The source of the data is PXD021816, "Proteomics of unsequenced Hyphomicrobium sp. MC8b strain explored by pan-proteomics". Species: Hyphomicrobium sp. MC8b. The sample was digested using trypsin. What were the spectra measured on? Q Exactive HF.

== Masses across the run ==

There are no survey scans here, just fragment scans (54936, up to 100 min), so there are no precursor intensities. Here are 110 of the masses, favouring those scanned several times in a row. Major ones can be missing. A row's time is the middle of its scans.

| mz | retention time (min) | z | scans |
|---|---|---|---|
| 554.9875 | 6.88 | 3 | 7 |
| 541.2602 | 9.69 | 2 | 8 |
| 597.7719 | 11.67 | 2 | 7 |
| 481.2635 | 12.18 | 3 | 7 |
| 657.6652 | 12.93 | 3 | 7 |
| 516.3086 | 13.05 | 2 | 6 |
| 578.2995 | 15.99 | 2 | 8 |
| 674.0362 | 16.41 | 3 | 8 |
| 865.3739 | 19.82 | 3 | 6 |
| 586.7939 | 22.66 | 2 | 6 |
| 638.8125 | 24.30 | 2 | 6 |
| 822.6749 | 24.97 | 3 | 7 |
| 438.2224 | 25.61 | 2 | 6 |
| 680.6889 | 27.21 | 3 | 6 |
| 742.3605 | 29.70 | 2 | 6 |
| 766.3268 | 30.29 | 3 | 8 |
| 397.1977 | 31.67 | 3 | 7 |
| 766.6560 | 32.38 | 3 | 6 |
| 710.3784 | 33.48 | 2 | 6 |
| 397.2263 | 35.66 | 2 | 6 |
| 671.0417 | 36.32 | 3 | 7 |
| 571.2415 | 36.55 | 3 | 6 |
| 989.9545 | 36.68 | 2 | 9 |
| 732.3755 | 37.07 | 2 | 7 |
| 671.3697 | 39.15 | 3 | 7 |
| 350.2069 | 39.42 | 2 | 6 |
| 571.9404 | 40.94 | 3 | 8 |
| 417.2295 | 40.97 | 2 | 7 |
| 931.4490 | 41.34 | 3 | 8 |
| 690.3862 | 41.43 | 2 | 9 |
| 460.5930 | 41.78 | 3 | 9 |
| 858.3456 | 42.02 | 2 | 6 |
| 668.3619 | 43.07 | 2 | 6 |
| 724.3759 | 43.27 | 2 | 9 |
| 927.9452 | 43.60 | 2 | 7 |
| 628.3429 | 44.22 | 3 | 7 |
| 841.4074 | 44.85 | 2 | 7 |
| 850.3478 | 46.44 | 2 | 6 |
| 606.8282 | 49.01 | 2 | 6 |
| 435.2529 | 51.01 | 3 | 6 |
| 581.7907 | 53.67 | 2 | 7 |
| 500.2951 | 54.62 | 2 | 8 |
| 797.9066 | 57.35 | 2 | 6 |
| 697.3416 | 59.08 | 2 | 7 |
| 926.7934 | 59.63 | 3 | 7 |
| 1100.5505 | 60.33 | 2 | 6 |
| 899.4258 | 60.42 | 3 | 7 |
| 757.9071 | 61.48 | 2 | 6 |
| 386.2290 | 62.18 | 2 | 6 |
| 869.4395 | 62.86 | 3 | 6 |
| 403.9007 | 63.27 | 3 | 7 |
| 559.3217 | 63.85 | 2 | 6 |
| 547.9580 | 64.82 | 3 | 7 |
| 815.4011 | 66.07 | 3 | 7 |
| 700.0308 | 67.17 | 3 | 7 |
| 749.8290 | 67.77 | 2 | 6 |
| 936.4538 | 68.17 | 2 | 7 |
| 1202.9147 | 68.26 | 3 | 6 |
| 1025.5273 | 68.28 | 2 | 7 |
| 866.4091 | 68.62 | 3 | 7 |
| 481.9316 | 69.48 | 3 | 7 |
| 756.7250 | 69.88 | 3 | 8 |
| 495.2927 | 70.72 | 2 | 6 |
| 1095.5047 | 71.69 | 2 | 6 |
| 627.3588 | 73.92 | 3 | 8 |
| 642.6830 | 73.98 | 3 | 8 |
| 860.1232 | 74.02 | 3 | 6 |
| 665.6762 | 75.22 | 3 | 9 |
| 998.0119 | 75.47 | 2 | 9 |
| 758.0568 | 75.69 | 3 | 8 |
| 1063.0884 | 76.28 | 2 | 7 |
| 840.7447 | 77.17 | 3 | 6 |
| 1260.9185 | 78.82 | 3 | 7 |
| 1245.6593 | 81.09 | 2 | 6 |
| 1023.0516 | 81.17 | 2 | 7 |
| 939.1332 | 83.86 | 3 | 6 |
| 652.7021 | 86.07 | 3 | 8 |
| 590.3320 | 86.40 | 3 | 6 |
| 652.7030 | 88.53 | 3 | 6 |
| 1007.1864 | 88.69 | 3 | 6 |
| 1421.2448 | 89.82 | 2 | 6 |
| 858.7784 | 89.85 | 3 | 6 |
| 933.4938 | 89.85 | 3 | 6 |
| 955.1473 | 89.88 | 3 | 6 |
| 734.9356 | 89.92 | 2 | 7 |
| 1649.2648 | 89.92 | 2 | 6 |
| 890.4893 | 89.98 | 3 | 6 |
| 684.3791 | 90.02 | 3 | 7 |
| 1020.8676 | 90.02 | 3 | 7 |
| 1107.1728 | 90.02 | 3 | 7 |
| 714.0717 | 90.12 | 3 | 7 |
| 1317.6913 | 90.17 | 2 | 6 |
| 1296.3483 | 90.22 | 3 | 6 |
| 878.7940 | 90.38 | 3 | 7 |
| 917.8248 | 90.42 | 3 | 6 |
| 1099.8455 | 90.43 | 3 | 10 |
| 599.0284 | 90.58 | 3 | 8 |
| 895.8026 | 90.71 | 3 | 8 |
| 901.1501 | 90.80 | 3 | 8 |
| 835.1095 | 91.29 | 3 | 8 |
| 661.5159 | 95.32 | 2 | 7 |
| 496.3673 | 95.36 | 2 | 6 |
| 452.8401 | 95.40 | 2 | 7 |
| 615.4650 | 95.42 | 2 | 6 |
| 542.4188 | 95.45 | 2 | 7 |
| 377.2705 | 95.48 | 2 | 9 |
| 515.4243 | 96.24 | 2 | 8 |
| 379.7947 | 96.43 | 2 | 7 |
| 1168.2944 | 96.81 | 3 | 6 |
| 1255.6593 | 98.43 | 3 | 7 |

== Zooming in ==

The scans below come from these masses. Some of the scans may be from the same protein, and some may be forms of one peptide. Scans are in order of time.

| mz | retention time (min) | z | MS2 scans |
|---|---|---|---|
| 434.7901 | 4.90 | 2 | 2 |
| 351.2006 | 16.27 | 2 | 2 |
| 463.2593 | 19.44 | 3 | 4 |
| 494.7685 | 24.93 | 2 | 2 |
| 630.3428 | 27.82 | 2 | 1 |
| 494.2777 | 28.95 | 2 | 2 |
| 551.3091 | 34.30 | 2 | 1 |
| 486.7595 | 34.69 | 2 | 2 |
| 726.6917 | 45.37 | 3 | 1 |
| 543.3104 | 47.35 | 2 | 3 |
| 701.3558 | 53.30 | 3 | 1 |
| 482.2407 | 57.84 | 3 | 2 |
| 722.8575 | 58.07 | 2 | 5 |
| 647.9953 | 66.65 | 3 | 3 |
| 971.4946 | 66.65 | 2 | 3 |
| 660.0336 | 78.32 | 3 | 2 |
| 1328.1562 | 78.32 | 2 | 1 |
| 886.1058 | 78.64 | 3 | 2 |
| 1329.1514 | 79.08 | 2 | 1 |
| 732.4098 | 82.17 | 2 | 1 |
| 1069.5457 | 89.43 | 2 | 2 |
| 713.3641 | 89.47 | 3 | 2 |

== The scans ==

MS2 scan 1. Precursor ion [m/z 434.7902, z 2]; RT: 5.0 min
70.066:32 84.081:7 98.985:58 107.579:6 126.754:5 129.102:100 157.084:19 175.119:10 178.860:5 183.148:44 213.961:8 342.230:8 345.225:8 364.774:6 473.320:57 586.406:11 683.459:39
Annotation: {"70.066": "imm. P", "84.081": "imm. K-NH3", "175.119": "y1+", "342.230": "y6++", "345.225": "y3+", "473.320": "y4+", "586.406": "y5+", "683.459": "y6+"}
Top candidate: GKPIKVAR
ID confidence: good

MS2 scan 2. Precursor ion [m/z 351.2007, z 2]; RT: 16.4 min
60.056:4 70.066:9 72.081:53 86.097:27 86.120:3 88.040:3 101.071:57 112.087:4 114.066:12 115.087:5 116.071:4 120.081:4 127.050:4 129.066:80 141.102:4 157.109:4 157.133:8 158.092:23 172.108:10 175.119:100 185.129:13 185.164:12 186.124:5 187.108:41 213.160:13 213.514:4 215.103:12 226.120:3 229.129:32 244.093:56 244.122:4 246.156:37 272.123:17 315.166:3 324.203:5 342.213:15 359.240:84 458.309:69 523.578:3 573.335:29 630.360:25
Annotation: {"72.081": "imm. V", "86.097": "imm. L/I", "88.040": "imm. D", "101.071": "a2+", "112.087": "imm. R-NH3", "129.066": "b2+", "157.109": "y1-H2O+", "157.133": "internal-LA-CO", "158.092": "y1-NH3+", "175.119": "y1+", "185.129": "internal-LA", "185.164": "internal-VL-CO", "187.108": "internal-DV-CO", "213.160": "internal-VL", "215.103": "internal-DV", "229.129": "y2-NH3+", "244.093": "b3+", "246.156": "y2+", "272.123": "internal-GDV", "342.213": "y3-NH3+", "359.240": "y3+", "458.309": "y4+", "573.335": "y5+", "630.360": "y6+"}
Top candidate: AGDVLAR
ID confidence: firm

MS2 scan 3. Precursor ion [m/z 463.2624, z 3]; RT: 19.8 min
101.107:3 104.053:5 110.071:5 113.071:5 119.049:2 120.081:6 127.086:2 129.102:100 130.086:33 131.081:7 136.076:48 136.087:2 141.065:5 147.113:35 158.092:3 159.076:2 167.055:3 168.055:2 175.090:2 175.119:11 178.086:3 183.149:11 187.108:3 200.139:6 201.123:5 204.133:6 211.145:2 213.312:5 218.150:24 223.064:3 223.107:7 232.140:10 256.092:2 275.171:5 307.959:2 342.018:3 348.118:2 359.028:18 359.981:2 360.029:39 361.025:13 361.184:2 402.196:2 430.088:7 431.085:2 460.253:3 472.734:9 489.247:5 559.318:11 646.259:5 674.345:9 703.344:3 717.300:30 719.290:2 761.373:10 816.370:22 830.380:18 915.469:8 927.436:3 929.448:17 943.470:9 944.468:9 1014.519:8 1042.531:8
Annotation: {"101.107": "a1+", "104.053": "imm. M", "129.102": "y1-H2O+", "130.086": "y1-NH3+", "147.113": "y1+", "200.139": "y2-H2O+", "201.123": "y2-NH3+", "211.145": "b2-NH3+", "218.150": "y2+", "472.734": "b8++", "927.436": "b8-NH3+", "944.468": "b8+"}
Top candidate: KVAMQRDDLIAK
ID confidence: good

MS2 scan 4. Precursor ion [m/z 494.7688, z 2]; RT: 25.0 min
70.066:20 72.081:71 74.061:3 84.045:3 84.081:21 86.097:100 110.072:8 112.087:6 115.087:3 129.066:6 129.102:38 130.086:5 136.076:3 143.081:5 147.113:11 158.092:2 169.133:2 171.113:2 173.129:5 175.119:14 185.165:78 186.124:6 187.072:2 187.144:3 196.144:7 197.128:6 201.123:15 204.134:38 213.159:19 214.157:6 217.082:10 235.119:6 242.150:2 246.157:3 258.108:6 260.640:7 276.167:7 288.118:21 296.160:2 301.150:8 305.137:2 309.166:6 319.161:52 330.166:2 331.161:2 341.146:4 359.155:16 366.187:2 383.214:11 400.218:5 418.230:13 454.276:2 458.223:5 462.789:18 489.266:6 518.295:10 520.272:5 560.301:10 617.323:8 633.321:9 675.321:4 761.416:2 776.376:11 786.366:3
Annotation: {"72.081": "imm. V", "74.061": "imm. T", "84.081": "imm. K-NH3", "86.097": "imm. L/I", "115.087": "internal-AA-CO", "129.102": "y1-H2O+", "130.086": "y1-NH3+", "143.081": "internal-AA", "147.113": "y1+", "171.113": "internal-AV", "185.165": "a2+", "186.124": "y2-H2O+", "187.072": "internal-DA", "204.134": "y2+", "213.159": "b2+", "217.082": "internal-TD", "242.150": "internal-AAV", "258.108": "internal-DAA", "288.118": "internal-TDA", "301.150": "y3-H2O+", "319.161": "y3+", "330.166": "internal-LTD", "359.155": "internal-TDAA", "400.218": "y4-H2O+", "418.230": "y4+", "489.266": "y5+", "560.301": "y6+", "675.321": "y7+", "776.376": "y8+"}
Top candidate: VLTDAAVN(deam)GK
ID confidence: firm

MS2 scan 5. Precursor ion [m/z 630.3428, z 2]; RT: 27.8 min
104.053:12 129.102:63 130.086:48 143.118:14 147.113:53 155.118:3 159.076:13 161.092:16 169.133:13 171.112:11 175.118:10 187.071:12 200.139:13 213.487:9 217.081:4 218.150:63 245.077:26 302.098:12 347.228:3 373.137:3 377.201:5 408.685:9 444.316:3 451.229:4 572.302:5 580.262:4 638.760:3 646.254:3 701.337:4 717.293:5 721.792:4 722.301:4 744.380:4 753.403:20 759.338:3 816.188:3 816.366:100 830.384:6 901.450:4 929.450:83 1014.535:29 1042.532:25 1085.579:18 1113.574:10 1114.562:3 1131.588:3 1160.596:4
Against scan 3, this peptide measures about 128.09 Da lighter. Shared peaks include that scan's y1+ and y2+. Shifted by that mass, divided by the ion's charge: scan 3's b8+ to 816.366 (b7+ here), b8++ to 408.685 (b7++ here).
Annotation: {"104.053": "imm. M", "129.102": "y1-H2O+", "130.086": "y1-NH3+", "143.118": "a2+", "147.113": "y1+", "171.112": "b2+", "200.139": "y2-H2O+", "218.150": "y2+", "408.685": "b7++", "444.316": "y4+", "701.337": "b6+", "816.366": "b7+", "901.450": "a8+", "929.450": "b8+", "1014.535": "a9+", "1042.532": "b9+", "1085.579": "a10+", "1113.574": "b10+", "1160.596": "y10+"}
Top candidate: VAMQRDDLIAK
ID confidence: firm

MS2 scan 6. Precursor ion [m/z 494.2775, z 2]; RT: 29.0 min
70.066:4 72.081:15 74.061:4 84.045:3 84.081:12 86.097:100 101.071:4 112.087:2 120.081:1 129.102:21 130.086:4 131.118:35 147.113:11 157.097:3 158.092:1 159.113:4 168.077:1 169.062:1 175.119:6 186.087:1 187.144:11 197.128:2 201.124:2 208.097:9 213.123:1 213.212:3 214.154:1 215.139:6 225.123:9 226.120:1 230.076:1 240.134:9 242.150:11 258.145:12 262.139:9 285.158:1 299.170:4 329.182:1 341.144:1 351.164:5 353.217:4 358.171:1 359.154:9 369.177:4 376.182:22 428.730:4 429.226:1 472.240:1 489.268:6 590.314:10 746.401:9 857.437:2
Annotation: {"72.081": "imm. V", "74.061": "imm. T", "84.045": "imm. Q-NH3", "84.081": "imm. K-NH3", "86.097": "imm. L/I", "101.071": "imm. Q", "129.102": "y1-H2O+", "130.086": "y1-NH3+", "147.113": "y1+", "157.097": "internal-GV", "158.092": "internal-QG-CO", "186.087": "internal-QG", "187.144": "internal-TI-CO", "197.128": "internal-TI-H2O", "201.124": "internal-VT", "214.154": "a2+", "215.139": "internal-TI", "225.123": "b2-NH3+", "230.076": "internal-ND", "240.134": "internal-GVT-H2O", "242.150": "b2+", "258.145": "internal-GVT", "262.139": "y2+", "299.170": "b3+", "329.182": "internal-TIN", "358.171": "y3-H2O+", "359.154": "y3-NH3+", "376.182": "y3+", "428.730": "y8-H2O++", "429.226": "y8-NH3++", "472.240": "y4-NH3+", "489.268": "y4+", "590.314": "y5+", "746.401": "y7+", "857.437": "y8-NH3+"}
Top candidate: LQGVTINDK
ID confidence: firm

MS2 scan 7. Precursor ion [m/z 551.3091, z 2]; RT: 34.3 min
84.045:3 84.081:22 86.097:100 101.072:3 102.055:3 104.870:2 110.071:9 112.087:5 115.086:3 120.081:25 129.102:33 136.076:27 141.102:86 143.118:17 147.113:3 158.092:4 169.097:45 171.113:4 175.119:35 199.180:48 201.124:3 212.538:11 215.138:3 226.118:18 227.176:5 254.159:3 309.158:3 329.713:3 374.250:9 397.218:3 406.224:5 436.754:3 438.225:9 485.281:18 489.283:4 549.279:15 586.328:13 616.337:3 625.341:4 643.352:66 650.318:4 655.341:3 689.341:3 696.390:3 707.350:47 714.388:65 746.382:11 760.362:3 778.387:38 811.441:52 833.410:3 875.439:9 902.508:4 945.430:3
Annotation: {"86.097": "imm. L/I", "112.087": "imm. R-NH3", "158.092": "y1-NH3+", "175.119": "y1+", "199.180": "a2+", "226.118": "internal-PAG", "227.176": "b2+", "406.224": "y9-CH4SO++", "438.225": "y9++", "485.281": "y5-CH4SO+", "549.279": "y5+", "586.328": "y6-CH4SO+", "643.352": "y7-CH4SO+", "689.341": "y7-H2O+", "707.350": "y7+", "714.388": "y8-CH4SO+", "778.387": "y8+", "811.441": "y9-CH4SO+", "875.439": "y9+"}
Top candidate: LIPAGTGGM(ox)LR
ID confidence: firm

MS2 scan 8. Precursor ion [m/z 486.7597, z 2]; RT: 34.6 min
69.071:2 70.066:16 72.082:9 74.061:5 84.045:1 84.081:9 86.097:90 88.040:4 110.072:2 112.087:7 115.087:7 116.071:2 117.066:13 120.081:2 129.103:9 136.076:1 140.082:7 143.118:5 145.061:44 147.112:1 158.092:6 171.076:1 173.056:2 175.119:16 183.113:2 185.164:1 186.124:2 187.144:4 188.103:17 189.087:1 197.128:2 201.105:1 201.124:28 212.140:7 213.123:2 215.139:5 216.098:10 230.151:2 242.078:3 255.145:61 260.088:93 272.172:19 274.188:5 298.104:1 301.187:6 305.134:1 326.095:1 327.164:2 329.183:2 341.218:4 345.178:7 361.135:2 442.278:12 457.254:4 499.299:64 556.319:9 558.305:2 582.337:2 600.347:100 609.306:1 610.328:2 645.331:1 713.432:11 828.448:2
Annotation: {"70.066": "imm. P", "74.061": "imm. T", "86.097": "imm. L/I", "88.040": "imm. D", "112.087": "imm. R-NH3", "117.066": "a2+", "145.061": "b2+", "158.092": "y1-NH3+", "173.056": "internal-GD", "175.119": "y1+", "187.144": "internal-IT-CO", "197.128": "internal-IT-H2O", "215.139": "internal-IT", "216.098": "internal-TGG", "242.078": "b3-H2O+", "255.145": "y2-NH3+", "260.088": "b3+", "272.172": "y2+", "329.183": "internal-ITGG", "442.278": "y4+", "499.299": "y5+", "582.337": "y6-H2O+", "600.347": "y6+", "713.432": "y7+"}
Top candidate: SGDITGGLPR
ID confidence: firm

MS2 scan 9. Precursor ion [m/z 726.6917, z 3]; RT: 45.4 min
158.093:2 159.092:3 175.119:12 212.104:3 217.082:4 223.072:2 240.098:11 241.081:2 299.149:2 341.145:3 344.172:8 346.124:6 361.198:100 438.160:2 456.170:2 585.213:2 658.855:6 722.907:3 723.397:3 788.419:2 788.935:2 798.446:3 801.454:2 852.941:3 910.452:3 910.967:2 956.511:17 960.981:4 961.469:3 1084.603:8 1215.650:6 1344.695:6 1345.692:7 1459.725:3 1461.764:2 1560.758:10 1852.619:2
Annotation: none
Top candidate: no peptide assigned

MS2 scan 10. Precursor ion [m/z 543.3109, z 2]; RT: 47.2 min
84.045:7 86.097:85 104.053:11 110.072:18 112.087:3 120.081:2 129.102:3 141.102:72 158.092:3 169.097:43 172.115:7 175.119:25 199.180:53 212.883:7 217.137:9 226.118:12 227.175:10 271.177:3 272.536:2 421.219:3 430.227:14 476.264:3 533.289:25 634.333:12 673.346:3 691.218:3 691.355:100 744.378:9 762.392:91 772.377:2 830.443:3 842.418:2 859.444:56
Relative to scan 7, the neutral mass is about 16.00 Da lighter. The peaks in common include that scan's b2+ and y1+. Moved by the same mass, divided by the ion's charge: that scan's y5+ to 533.289, y7+ to 691.355, y8+ to 762.392, y9+ to 859.444, y9++ to 430.227.
Annotation: {"86.097": "imm. L/I", "104.053": "imm. M", "112.087": "imm. R-NH3", "141.102": "internal-PA-CO", "158.092": "y1-NH3+", "169.097": "internal-PA", "175.119": "y1+", "199.180": "a2+", "226.118": "internal-PAG", "227.175": "b2+", "271.177": "y2-NH3+", "421.219": "y9-H2O++", "430.227": "y9++", "476.264": "y4+", "533.289": "y5+", "634.333": "y6+", "673.346": "y7-H2O+", "691.355": "y7+", "744.378": "y8-H2O+", "762.392": "y8+", "842.418": "y9-NH3+", "859.444": "y9+"}
Top candidate: LIPAGTGGMLR
ID confidence: firm

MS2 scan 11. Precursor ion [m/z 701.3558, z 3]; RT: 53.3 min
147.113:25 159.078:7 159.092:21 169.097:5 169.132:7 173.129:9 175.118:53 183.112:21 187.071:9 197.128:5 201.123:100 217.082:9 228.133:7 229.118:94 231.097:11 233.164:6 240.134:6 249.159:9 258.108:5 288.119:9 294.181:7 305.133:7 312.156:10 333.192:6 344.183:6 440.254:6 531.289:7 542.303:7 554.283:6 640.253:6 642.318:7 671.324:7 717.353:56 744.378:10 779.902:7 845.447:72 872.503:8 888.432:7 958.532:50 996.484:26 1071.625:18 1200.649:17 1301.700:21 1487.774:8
Annotation: {"159.078": "internal-DA-CO", "175.118": "y1+", "187.071": "internal-DA", "201.123": "a2+", "217.082": "internal-TD", "229.118": "b2+", "231.097": "internal-ET", "258.108": "internal-EQ", "288.119": "internal-TDA", "344.183": "internal-TEL", "531.289": "y4+", "642.318": "y5-H2O+", "717.353": "y6+", "744.378": "y13++", "779.902": "y14++", "845.447": "y7+", "958.532": "y8+", "1071.625": "y9+", "1200.649": "y10+", "1301.700": "y11+", "1487.774": "y13+"}
Top candidate: VEVTDAGETELIKGEQLDR
ID confidence: firm

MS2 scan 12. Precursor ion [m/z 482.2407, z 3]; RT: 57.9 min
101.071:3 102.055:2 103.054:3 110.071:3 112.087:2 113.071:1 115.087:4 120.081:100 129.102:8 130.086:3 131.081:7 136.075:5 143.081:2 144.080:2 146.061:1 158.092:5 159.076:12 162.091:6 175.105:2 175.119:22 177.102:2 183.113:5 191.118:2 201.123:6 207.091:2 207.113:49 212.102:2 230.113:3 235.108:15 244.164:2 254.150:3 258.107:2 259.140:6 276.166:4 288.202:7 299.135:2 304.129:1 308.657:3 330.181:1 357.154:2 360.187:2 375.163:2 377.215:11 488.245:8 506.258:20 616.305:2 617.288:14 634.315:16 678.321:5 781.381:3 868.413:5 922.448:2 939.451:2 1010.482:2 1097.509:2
Annotation: {"101.071": "imm. Q", "102.055": "imm. E", "112.087": "imm. R-NH3", "115.087": "internal-AA-CO", "120.081": "imm. F", "131.081": "internal-SA-CO", "143.081": "internal-AA", "158.092": "y1-NH3+", "159.076": "internal-SA", "175.119": "y1+", "183.113": "internal-IS-H2O", "201.123": "internal-IS", "207.113": "a2+", "212.102": "internal-SAA-H2O", "230.113": "internal-SAA", "235.108": "b2+", "258.107": "internal-QE", "259.140": "y2-NH3+", "276.166": "y2+", "308.657": "y5-H2O++", "330.181": "b3-H2O+", "360.187": "y3-NH3+", "377.215": "y3+", "488.245": "b5-H2O+", "506.258": "b5+", "616.305": "y5-H2O+", "617.288": "y5-NH3+", "634.315": "y5+", "781.381": "y6+", "868.413": "y7+", "939.451": "b9+", "1010.482": "y9+", "1097.509": "y10+"}
Top candidate: SFISAASFQETTR
ID confidence: firm

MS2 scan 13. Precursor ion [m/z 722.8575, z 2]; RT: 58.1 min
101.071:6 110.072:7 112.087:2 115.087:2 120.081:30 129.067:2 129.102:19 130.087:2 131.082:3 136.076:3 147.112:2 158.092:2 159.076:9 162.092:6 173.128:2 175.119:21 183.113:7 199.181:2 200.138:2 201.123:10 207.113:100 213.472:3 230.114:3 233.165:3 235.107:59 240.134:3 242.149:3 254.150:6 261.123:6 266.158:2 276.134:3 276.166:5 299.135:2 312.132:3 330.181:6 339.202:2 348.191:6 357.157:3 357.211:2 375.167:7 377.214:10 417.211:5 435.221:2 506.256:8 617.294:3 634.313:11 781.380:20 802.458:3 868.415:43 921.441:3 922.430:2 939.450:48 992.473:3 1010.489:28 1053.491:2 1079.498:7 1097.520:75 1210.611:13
Same neutral mass as scan 12, in a different charge state and at about the same time. Shared peaks include that scan's y1+, y2+, y3+, y5+, y6+, y7+, y9+ and y10+.
Annotation: {"101.071": "imm. Q", "112.087": "imm. R-NH3", "120.081": "imm. F", "131.082": "internal-SA-CO", "158.092": "y1-NH3+", "159.076": "internal-SA", "173.128": "internal-IS-CO", "175.119": "y1+", "183.113": "internal-IS-H2O", "201.123": "internal-IS", "207.113": "a2+", "230.114": "internal-SAA", "235.107": "b2+", "276.134": "internal-FQ", "276.166": "y2+", "330.181": "b3-H2O+", "348.191": "b3+", "377.214": "y3+", "417.211": "b4-H2O+", "435.221": "b4+", "506.256": "b5+", "617.294": "y5-NH3+", "634.313": "y5+", "781.380": "y6+", "868.415": "y7+", "921.441": "b9-H2O+", "922.430": "b9-NH3+", "939.450": "b9+", "992.473": "y9-H2O+", "1010.489": "y9+", "1079.498": "y10-H2O+", "1097.520": "y10+", "1210.611": "y11+"}
Top candidate: SFISAASFQETTR
ID confidence: firm

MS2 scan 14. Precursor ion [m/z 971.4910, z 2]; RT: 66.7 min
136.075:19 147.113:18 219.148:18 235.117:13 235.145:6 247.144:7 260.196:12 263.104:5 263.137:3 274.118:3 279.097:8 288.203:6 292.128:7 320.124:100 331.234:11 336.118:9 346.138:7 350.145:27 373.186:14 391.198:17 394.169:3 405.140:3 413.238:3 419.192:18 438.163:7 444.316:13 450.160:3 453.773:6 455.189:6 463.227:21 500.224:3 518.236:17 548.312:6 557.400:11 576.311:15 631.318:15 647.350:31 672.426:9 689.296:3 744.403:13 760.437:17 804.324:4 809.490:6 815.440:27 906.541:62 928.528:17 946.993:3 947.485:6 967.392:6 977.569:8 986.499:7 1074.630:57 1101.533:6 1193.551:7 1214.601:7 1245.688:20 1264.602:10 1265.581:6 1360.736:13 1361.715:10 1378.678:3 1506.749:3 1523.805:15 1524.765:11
Annotation: {"136.075": "imm. Y", "147.113": "y1+", "219.148": "internal-FV-CO", "235.117": "internal-PH", "235.145": "internal-VY-CO", "247.144": "internal-FV", "260.196": "y2+", "263.104": "internal-DF", "263.137": "internal-VY", "279.097": "internal-YD", "292.128": "a3+", "320.124": "b3+", "331.234": "y3+", "336.118": "internal-YDG", "350.145": "internal-PHD", "391.198": "a4+", "413.238": "internal-DILA", "419.192": "b4+", "444.316": "y4+", "450.160": "internal-YDGN", "463.227": "internal-PHDI", "518.236": "internal-PAPHD", "557.400": "y5+", "576.311": "internal-PHDIL", "631.318": "internal-PAPHDI", "647.350": "internal-PHDILA", "672.426": "y6+", "809.490": "y7+", "906.541": "y8+", "977.569": "y9+", "1074.630": "y10+", "1245.688": "y12+", "1360.736": "y13+", "1506.749": "y14-NH3+", "1523.805": "y14+"}
Top candidate: GDFVYDGNPAPHDILAIK
ID confidence: firm

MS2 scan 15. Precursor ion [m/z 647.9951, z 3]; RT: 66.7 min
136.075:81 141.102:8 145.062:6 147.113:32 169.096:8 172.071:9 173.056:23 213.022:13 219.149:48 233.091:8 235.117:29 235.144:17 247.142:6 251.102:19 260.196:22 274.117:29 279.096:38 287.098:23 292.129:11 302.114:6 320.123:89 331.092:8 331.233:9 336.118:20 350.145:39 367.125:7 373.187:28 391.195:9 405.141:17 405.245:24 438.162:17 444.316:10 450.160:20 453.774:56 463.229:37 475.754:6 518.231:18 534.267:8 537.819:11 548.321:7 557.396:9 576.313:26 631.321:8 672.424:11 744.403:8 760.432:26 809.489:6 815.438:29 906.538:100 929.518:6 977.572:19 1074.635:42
The same neutral mass as scan 14, in a different charge state and at about the same time. Shared peaks include that scan's y3+, y4+, y5+, y6+, y7+, y8+, y9+ and y10+.
Annotation: {"136.075": "imm. Y", "141.102": "internal-PA-CO", "145.062": "a2+", "147.113": "y1+", "169.096": "internal-PA", "172.071": "internal-GN", "173.056": "b2+", "219.149": "internal-FV-CO", "235.117": "internal-PH", "247.142": "internal-FV", "251.102": "internal-YD-CO", "260.196": "y2+", "279.096": "internal-YD", "287.098": "internal-DGN", "292.129": "a3+", "302.114": "b3-H2O+", "320.123": "b3+", "331.233": "y3+", "336.118": "internal-YDG", "350.145": "internal-PHD", "405.245": "y7++", "444.316": "y4+", "450.160": "internal-YDGN", "453.774": "y8++", "463.229": "internal-PHDI", "518.231": "internal-PAPHD", "537.819": "y10++", "557.396": "y5+", "576.313": "internal-PHDIL", "631.321": "internal-PAPHDI", "672.424": "y6+", "809.489": "y7+", "906.538": "y8+", "977.572": "y9+", "1074.635": "y10+"}
Top candidate: GDFVYDGNPAPHDILAIK
ID confidence: firm

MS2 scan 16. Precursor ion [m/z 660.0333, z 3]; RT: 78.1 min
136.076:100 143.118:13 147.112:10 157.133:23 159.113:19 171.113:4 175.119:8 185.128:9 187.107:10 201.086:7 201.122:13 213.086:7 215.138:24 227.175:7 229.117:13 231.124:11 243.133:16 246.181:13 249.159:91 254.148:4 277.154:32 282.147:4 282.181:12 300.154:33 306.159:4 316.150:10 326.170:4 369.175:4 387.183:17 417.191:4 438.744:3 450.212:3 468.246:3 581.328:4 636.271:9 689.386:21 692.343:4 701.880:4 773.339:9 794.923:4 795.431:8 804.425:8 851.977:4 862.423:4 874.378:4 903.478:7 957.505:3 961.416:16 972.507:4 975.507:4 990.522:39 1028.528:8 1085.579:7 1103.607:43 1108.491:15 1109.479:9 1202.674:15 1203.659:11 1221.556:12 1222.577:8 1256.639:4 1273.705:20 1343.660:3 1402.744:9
Annotation: {"136.076": "imm. Y", "143.118": "internal-AV-CO", "147.112": "y1+", "159.113": "internal-SV-CO", "171.113": "internal-AV", "187.107": "internal-SV", "201.086": "internal-EA", "201.122": "internal-LS", "227.175": "internal-LL", "229.117": "internal-VE", "246.181": "y2+", "249.159": "a2+", "277.154": "b2+", "282.147": "internal-VEA-H2O", "300.154": "internal-VEA", "316.150": "internal-SVE", "689.386": "y6+", "701.880": "y13++", "794.923": "y15++", "804.425": "y7+", "903.478": "y8+", "972.507": "y9-H2O+", "990.522": "y9+", "1085.579": "y10-H2O+", "1103.607": "y10+", "1202.674": "y11+", "1273.705": "y12+", "1402.744": "y13+"}
Top candidate: YLLSVEAVLSVDRGTEVK
ID confidence: firm

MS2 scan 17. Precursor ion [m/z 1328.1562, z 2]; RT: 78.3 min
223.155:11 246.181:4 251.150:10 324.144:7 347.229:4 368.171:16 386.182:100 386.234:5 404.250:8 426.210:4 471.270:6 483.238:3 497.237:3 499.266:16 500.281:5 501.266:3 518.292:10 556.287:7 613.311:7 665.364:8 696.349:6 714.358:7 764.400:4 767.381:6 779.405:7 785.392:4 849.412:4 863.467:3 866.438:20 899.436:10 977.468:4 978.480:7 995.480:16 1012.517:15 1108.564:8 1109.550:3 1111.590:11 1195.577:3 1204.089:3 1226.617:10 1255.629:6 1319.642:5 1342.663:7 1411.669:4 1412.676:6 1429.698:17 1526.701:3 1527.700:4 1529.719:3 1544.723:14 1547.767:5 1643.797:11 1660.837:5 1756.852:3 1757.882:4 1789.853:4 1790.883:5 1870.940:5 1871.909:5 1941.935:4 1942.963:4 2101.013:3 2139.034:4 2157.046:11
Annotation: {"223.155": "internal-HI-CO", "246.181": "y2+", "251.150": "internal-HI", "347.229": "y3+", "368.171": "b3-H2O+", "386.182": "b3+", "386.234": "y4-H2O+", "404.250": "y4+", "471.270": "a4+", "499.266": "b4+", "500.281": "y5-H2O+", "501.266": "y5-NH3+", "518.292": "y5+", "556.287": "b5+", "613.311": "b6+", "665.364": "y6+", "696.349": "b7-H2O+", "714.358": "b7+", "767.381": "b8-H2O+", "779.405": "y7+", "785.392": "b8+", "849.412": "y8-NH3+", "866.438": "y8+", "899.436": "b9+", "977.468": "y9-H2O+", "995.480": "y9+", "1012.517": "b10+", "1108.564": "y10+", "1111.590": "b11+", "1195.577": "y23-NH3++", "1204.089": "y23++", "1226.617": "b12+", "1255.629": "y11+", "1319.642": "p-NH3++", "1342.663": "y12+", "1411.669": "y13-H2O+", "1412.676": "y13-NH3+", "1429.698": "y13+", "1526.701": "y14-H2O+", "1527.700": "y14-NH3+", "1544.723": "y14+", "1547.767": "b15+", "1643.797": "y15+", "1660.837": "b16+", "1870.940": "y17+", "1941.935": "y18+", "2139.034": "y21-H2O+", "2157.046": "y21+"}
Top candidate: TFHIGGTANLVDSSFIESNFNGTVK
ID confidence: firm

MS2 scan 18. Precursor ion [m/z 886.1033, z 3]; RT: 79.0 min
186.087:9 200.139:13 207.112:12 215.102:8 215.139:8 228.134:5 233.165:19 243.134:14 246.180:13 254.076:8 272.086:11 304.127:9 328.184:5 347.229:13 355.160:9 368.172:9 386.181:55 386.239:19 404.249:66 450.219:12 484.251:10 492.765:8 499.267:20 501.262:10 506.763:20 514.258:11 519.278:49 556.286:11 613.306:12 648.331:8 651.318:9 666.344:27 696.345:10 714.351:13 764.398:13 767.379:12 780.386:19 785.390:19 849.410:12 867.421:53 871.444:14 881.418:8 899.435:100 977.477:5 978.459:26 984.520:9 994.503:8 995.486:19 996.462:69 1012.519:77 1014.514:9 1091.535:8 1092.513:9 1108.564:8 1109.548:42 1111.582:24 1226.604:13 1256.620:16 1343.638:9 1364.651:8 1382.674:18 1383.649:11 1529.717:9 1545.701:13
Compared with scan 17, the neutral mass is about 0.99 Da heavier. Recurring here: scan 17's b8+, b9+, b10+, b11+, b12+, y2+, y3+ and y4+. Shifted by that mass: that scan's y5+ to 519.278, y6+ to 666.344, y7+ to 780.386, y8+ to 867.421, y9+ to 996.462.
Annotation: {"186.087": "internal-AN", "200.139": "internal-NL-CO", "215.102": "internal-VD", "215.139": "internal-IE-CO", "228.134": "internal-NL", "243.134": "internal-IE", "246.180": "y2+", "328.184": "internal-LVD", "347.229": "y3+", "368.172": "b3-H2O+", "386.181": "b3+", "386.239": "y4-H2O+", "404.249": "y4+", "450.219": "b9++", "499.267": "b4+", "501.262": "y5-H2O+", "506.763": "b10++", "519.278": "y5+", "556.286": "b5+", "613.306": "b6+", "648.331": "y6-H2O+", "666.344": "y6+", "696.345": "b7-H2O+", "714.351": "b7+", "767.379": "b8-H2O+", "780.386": "y7+", "785.390": "b8+", "849.410": "y8-H2O+", "867.421": "y8+", "871.444": "a9+", "881.418": "b9-H2O+", "899.435": "b9+", "978.459": "y9-H2O+", "984.520": "a10+", "994.503": "b10-H2O+", "995.486": "b10-NH3+", "996.462": "y9+", "1012.519": "b10+", "1091.535": "y10-H2O+", "1092.513": "y10-NH3+", "1109.548": "y10+", "1111.582": "b11+", "1226.604": "b12+", "1256.620": "y11+", "1343.638": "y12+", "1382.674": "b14-H2O+", "1383.649": "b14-NH3+", "1529.717": "b15-H2O+", "1545.701": "y14+"}
Top candidate: TFHIGGTANLVDSSFIESNFN(deam)GTVK
ID confidence: firm

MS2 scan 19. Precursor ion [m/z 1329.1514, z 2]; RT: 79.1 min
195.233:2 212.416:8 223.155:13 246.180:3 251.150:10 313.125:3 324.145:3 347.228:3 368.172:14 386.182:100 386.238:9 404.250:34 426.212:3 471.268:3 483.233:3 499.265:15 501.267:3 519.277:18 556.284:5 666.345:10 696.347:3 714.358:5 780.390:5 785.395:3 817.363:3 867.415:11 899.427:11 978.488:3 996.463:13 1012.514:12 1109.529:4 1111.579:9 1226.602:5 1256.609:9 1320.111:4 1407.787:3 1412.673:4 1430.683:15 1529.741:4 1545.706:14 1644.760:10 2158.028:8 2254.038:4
Annotation: {"223.155": "internal-HI-CO", "246.180": "y2+", "251.150": "internal-HI", "347.228": "y3+", "368.172": "b3-H2O+", "386.182": "b3+", "386.238": "y4-H2O+", "404.250": "y4+", "471.268": "a4+", "499.265": "b4+", "501.267": "y5-H2O+", "519.277": "y5+", "556.284": "b5+", "666.345": "y6+", "696.347": "b7-H2O+", "714.358": "b7+", "780.390": "y7+", "785.395": "b8+", "867.415": "y8+", "899.427": "b9+", "996.463": "y9+", "1012.514": "b10+", "1109.529": "y10+", "1111.579": "b11+", "1226.602": "b12+", "1256.609": "y11+", "1320.111": "p-NH3++", "1412.673": "y13-H2O+", "1430.683": "y13+", "1529.741": "b15-H2O+", "1545.706": "y14+", "1644.760": "y15+", "2158.028": "y21+"}
Top candidate: TFHIGGTANLVDSSFIESNFN(deam)GTVK with an M+1 precursor
ID confidence: good

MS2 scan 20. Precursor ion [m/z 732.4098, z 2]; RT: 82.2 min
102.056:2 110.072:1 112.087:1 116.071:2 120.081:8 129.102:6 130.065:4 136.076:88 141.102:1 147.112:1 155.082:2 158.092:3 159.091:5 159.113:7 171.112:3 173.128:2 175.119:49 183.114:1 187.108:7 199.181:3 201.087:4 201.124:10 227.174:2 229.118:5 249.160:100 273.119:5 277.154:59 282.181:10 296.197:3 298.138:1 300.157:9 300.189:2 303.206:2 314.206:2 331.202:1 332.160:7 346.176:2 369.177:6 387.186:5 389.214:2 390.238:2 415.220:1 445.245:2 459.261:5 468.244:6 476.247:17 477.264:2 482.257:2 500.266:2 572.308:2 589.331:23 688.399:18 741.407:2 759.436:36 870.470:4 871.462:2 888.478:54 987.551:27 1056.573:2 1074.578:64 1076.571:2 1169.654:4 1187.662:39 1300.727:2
Relative to scan 16, the neutral mass is about 514.27 Da lighter. The peaks in common include that scan's b2+. Moved by the same mass: scan 16's y6+ to 175.119 (y1+ here), y8+ to 389.214 (y3+ here), y9+ to 476.247 (y4+ here), y10+ to 589.331 (y5+ here), y11+ to 688.399 (y6+ here).
Annotation: {"102.056": "imm. E", "112.087": "imm. R-NH3", "136.076": "imm. Y", "158.092": "y1-NH3+", "159.113": "internal-SV-CO", "171.112": "internal-AV", "173.128": "internal-LS-CO", "175.119": "y1+", "183.114": "internal-LS-H2O", "187.108": "internal-SV", "199.181": "internal-LL-CO", "201.087": "internal-EA", "201.124": "internal-LS", "227.174": "internal-LL", "229.118": "internal-VE", "249.160": "a2+", "273.119": "y2-NH3+", "277.154": "b2+", "282.181": "internal-LSV-H2O", "296.197": "internal-LLS-H2O", "300.157": "internal-VEA", "300.189": "internal-LSV", "314.206": "internal-LLS", "387.186": "internal-SVEA", "389.214": "y3+", "390.238": "b3+", "415.220": "internal-LSVD", "459.261": "b4-H2O+", "476.247": "y4+", "572.308": "y5-NH3+", "589.331": "y5+", "688.399": "y6+", "759.436": "y7+", "870.470": "y8-H2O+", "888.478": "y8+", "987.551": "y9+", "1056.573": "y10-H2O+", "1074.578": "y10+", "1169.654": "y11-H2O+", "1187.662": "y11+"}
Top candidate: YLLSVEAVLSVDR
ID confidence: firm

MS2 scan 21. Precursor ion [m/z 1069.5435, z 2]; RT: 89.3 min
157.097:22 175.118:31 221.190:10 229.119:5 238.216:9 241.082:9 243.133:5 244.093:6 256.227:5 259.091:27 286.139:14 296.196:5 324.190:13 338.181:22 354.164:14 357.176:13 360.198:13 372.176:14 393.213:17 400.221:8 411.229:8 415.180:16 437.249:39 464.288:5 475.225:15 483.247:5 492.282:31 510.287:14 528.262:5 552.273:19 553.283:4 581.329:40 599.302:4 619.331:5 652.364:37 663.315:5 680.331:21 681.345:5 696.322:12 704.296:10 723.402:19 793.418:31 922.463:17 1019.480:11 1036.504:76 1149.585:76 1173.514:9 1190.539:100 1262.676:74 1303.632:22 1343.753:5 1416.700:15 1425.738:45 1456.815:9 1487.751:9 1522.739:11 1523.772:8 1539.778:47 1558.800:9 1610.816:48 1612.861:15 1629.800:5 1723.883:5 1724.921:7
Annotation: {"157.097": "b2+", "175.118": "y1+", "229.119": "internal-VE", "241.082": "internal-EE-H2O", "243.133": "internal-EL", "244.093": "internal-NE", "259.091": "internal-EE", "286.139": "b3+", "338.181": "y2+", "354.164": "internal-EEL-H2O", "357.176": "internal-INE", "372.176": "internal-EEL", "415.180": "b4+", "437.249": "y3+", "528.262": "b5+", "552.273": "y4+", "599.302": "b6+", "663.315": "y5-NH3+", "680.331": "y5+", "696.322": "b7-NH3+", "793.418": "y6+", "922.463": "y7+", "1019.480": "y8-NH3+", "1036.504": "y8+", "1149.585": "y9+", "1262.676": "y10+", "1425.738": "y11+", "1522.739": "y12-NH3+", "1539.778": "y12+", "1610.816": "y13+", "1723.883": "y14+"}
Top candidate: GVEELANYLINEIQDVYR
ID confidence: firm

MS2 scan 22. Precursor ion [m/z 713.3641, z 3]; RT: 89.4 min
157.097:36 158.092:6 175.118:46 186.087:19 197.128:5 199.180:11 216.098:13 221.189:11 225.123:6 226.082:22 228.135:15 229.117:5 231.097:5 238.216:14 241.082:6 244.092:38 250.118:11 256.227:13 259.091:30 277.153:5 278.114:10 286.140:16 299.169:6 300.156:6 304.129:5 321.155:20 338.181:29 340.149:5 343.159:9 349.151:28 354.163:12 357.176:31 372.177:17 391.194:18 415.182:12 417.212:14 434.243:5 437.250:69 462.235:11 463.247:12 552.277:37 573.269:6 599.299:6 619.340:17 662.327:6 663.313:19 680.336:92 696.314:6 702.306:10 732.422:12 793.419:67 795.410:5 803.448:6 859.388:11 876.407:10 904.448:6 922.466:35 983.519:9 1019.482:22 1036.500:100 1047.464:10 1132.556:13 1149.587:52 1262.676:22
Same neutral mass as scan 21, in a different charge state and at about the same time. The peaks in common include scan 21's y3+, y4+, y5+, y6+, y7+, y8+, y9+ and y10+.
Annotation: {"157.097": "b2+", "158.092": "y1-NH3+", "175.118": "y1+", "186.087": "internal-AN", "216.098": "internal-NE-CO", "226.082": "internal-NE-H2O", "228.135": "internal-IN", "229.117": "internal-VE", "231.097": "internal-EE-CO", "241.082": "internal-EE-H2O", "244.092": "internal-NE", "250.118": "internal-NY-CO", "259.091": "internal-EE", "277.153": "internal-YL", "278.114": "internal-NY", "286.140": "b3+", "299.169": "internal-LAN", "321.155": "y2-NH3+", "338.181": "y2+", "343.159": "internal-QDV", "349.151": "internal-ANY", "354.163": "internal-EEL-H2O", "357.176": "internal-INE", "372.177": "internal-EEL", "391.194": "internal-NYL", "415.182": "b4+", "437.250": "y3+", "462.235": "internal-LANY", "552.277": "y4+", "599.299": "b6+", "662.327": "y5-H2O+", "663.313": "y5-NH3+", "680.336": "y5+", "696.314": "b7-NH3+", "793.419": "y6+", "859.388": "b8-NH3+", "876.407": "b8+", "904.448": "y7-H2O+", "922.466": "y7+", "1019.482": "y8-NH3+", "1036.500": "y8+", "1132.556": "y9-NH3+", "1149.587": "y9+", "1262.676": "y10+"}
Top candidate: GVEELANYLINEIQDVYR
ID confidence: firm

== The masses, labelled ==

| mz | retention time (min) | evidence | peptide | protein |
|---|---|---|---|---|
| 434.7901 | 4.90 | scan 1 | GKPIKVAR | rpoC |
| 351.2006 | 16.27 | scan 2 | AGDVLAR | rpoC |
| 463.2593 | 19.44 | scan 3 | KVAMQRDDLIAK | rpoC |
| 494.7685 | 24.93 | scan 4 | VLTDAAVN(deam)GK | rpoC |
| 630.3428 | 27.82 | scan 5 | VAMQRDDLIAK | rpoC |
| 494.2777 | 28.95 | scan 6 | LQGVTINDK | rpoC |
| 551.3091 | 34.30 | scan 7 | LIPAGTGGM(ox)LR | rpoC |
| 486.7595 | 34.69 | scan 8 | SGDITGGLPR | rpoC |
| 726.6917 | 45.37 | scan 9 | unassigned | - |
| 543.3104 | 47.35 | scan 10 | LIPAGTGGMLR | rpoC |
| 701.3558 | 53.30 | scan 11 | VEVTDAGETELIKGEQLDR | rpoC |
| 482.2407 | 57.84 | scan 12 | SFISAASFQETTR | rpoC |
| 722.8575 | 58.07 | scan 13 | SFISAASFQETTR | rpoC |
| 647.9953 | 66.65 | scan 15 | GDFVYDGNPAPHDILAIK | rpoC |
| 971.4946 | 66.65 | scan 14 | GDFVYDGNPAPHDILAIK | rpoC |
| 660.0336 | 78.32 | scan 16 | YLLSVEAVLSVDRGTEVK | rpoC |
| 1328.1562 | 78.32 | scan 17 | TFHIGGTANLVDSSFIESNFNGTVK | rpoC |
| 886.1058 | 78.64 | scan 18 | TFHIGGTANLVDSSFIESNFN(deam)GTVK | rpoC |
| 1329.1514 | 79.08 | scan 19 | TFHIGGTANLVDSSFIESNFN(deam)GTVK with an M+1 precursor | rpoC |
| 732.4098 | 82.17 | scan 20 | YLLSVEAVLSVDR | rpoC |
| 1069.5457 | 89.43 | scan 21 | GVEELANYLINEIQDVYR | rpoC |
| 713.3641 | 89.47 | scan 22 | GVEELANYLINEIQDVYR | rpoC |

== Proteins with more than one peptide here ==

- Scans 1, 2, 3, 4, 5, 6, 7, 8, 10, 11, 12, 13, 14, 15, 16, 17, 18, 19, 20, 21 and 22: 15 peptides of DNA-directed RNA polymerase subunit beta' (rpoC, A0A1I7ND08, Hyphomicrobium facile). These scans cover residues 930-954, 1079-1086, 1092-1116, 1124-1133, 1201-1245, 1258-1276, 1312-1334, 1350-1360 and 1364-1375 of its 1406 residues.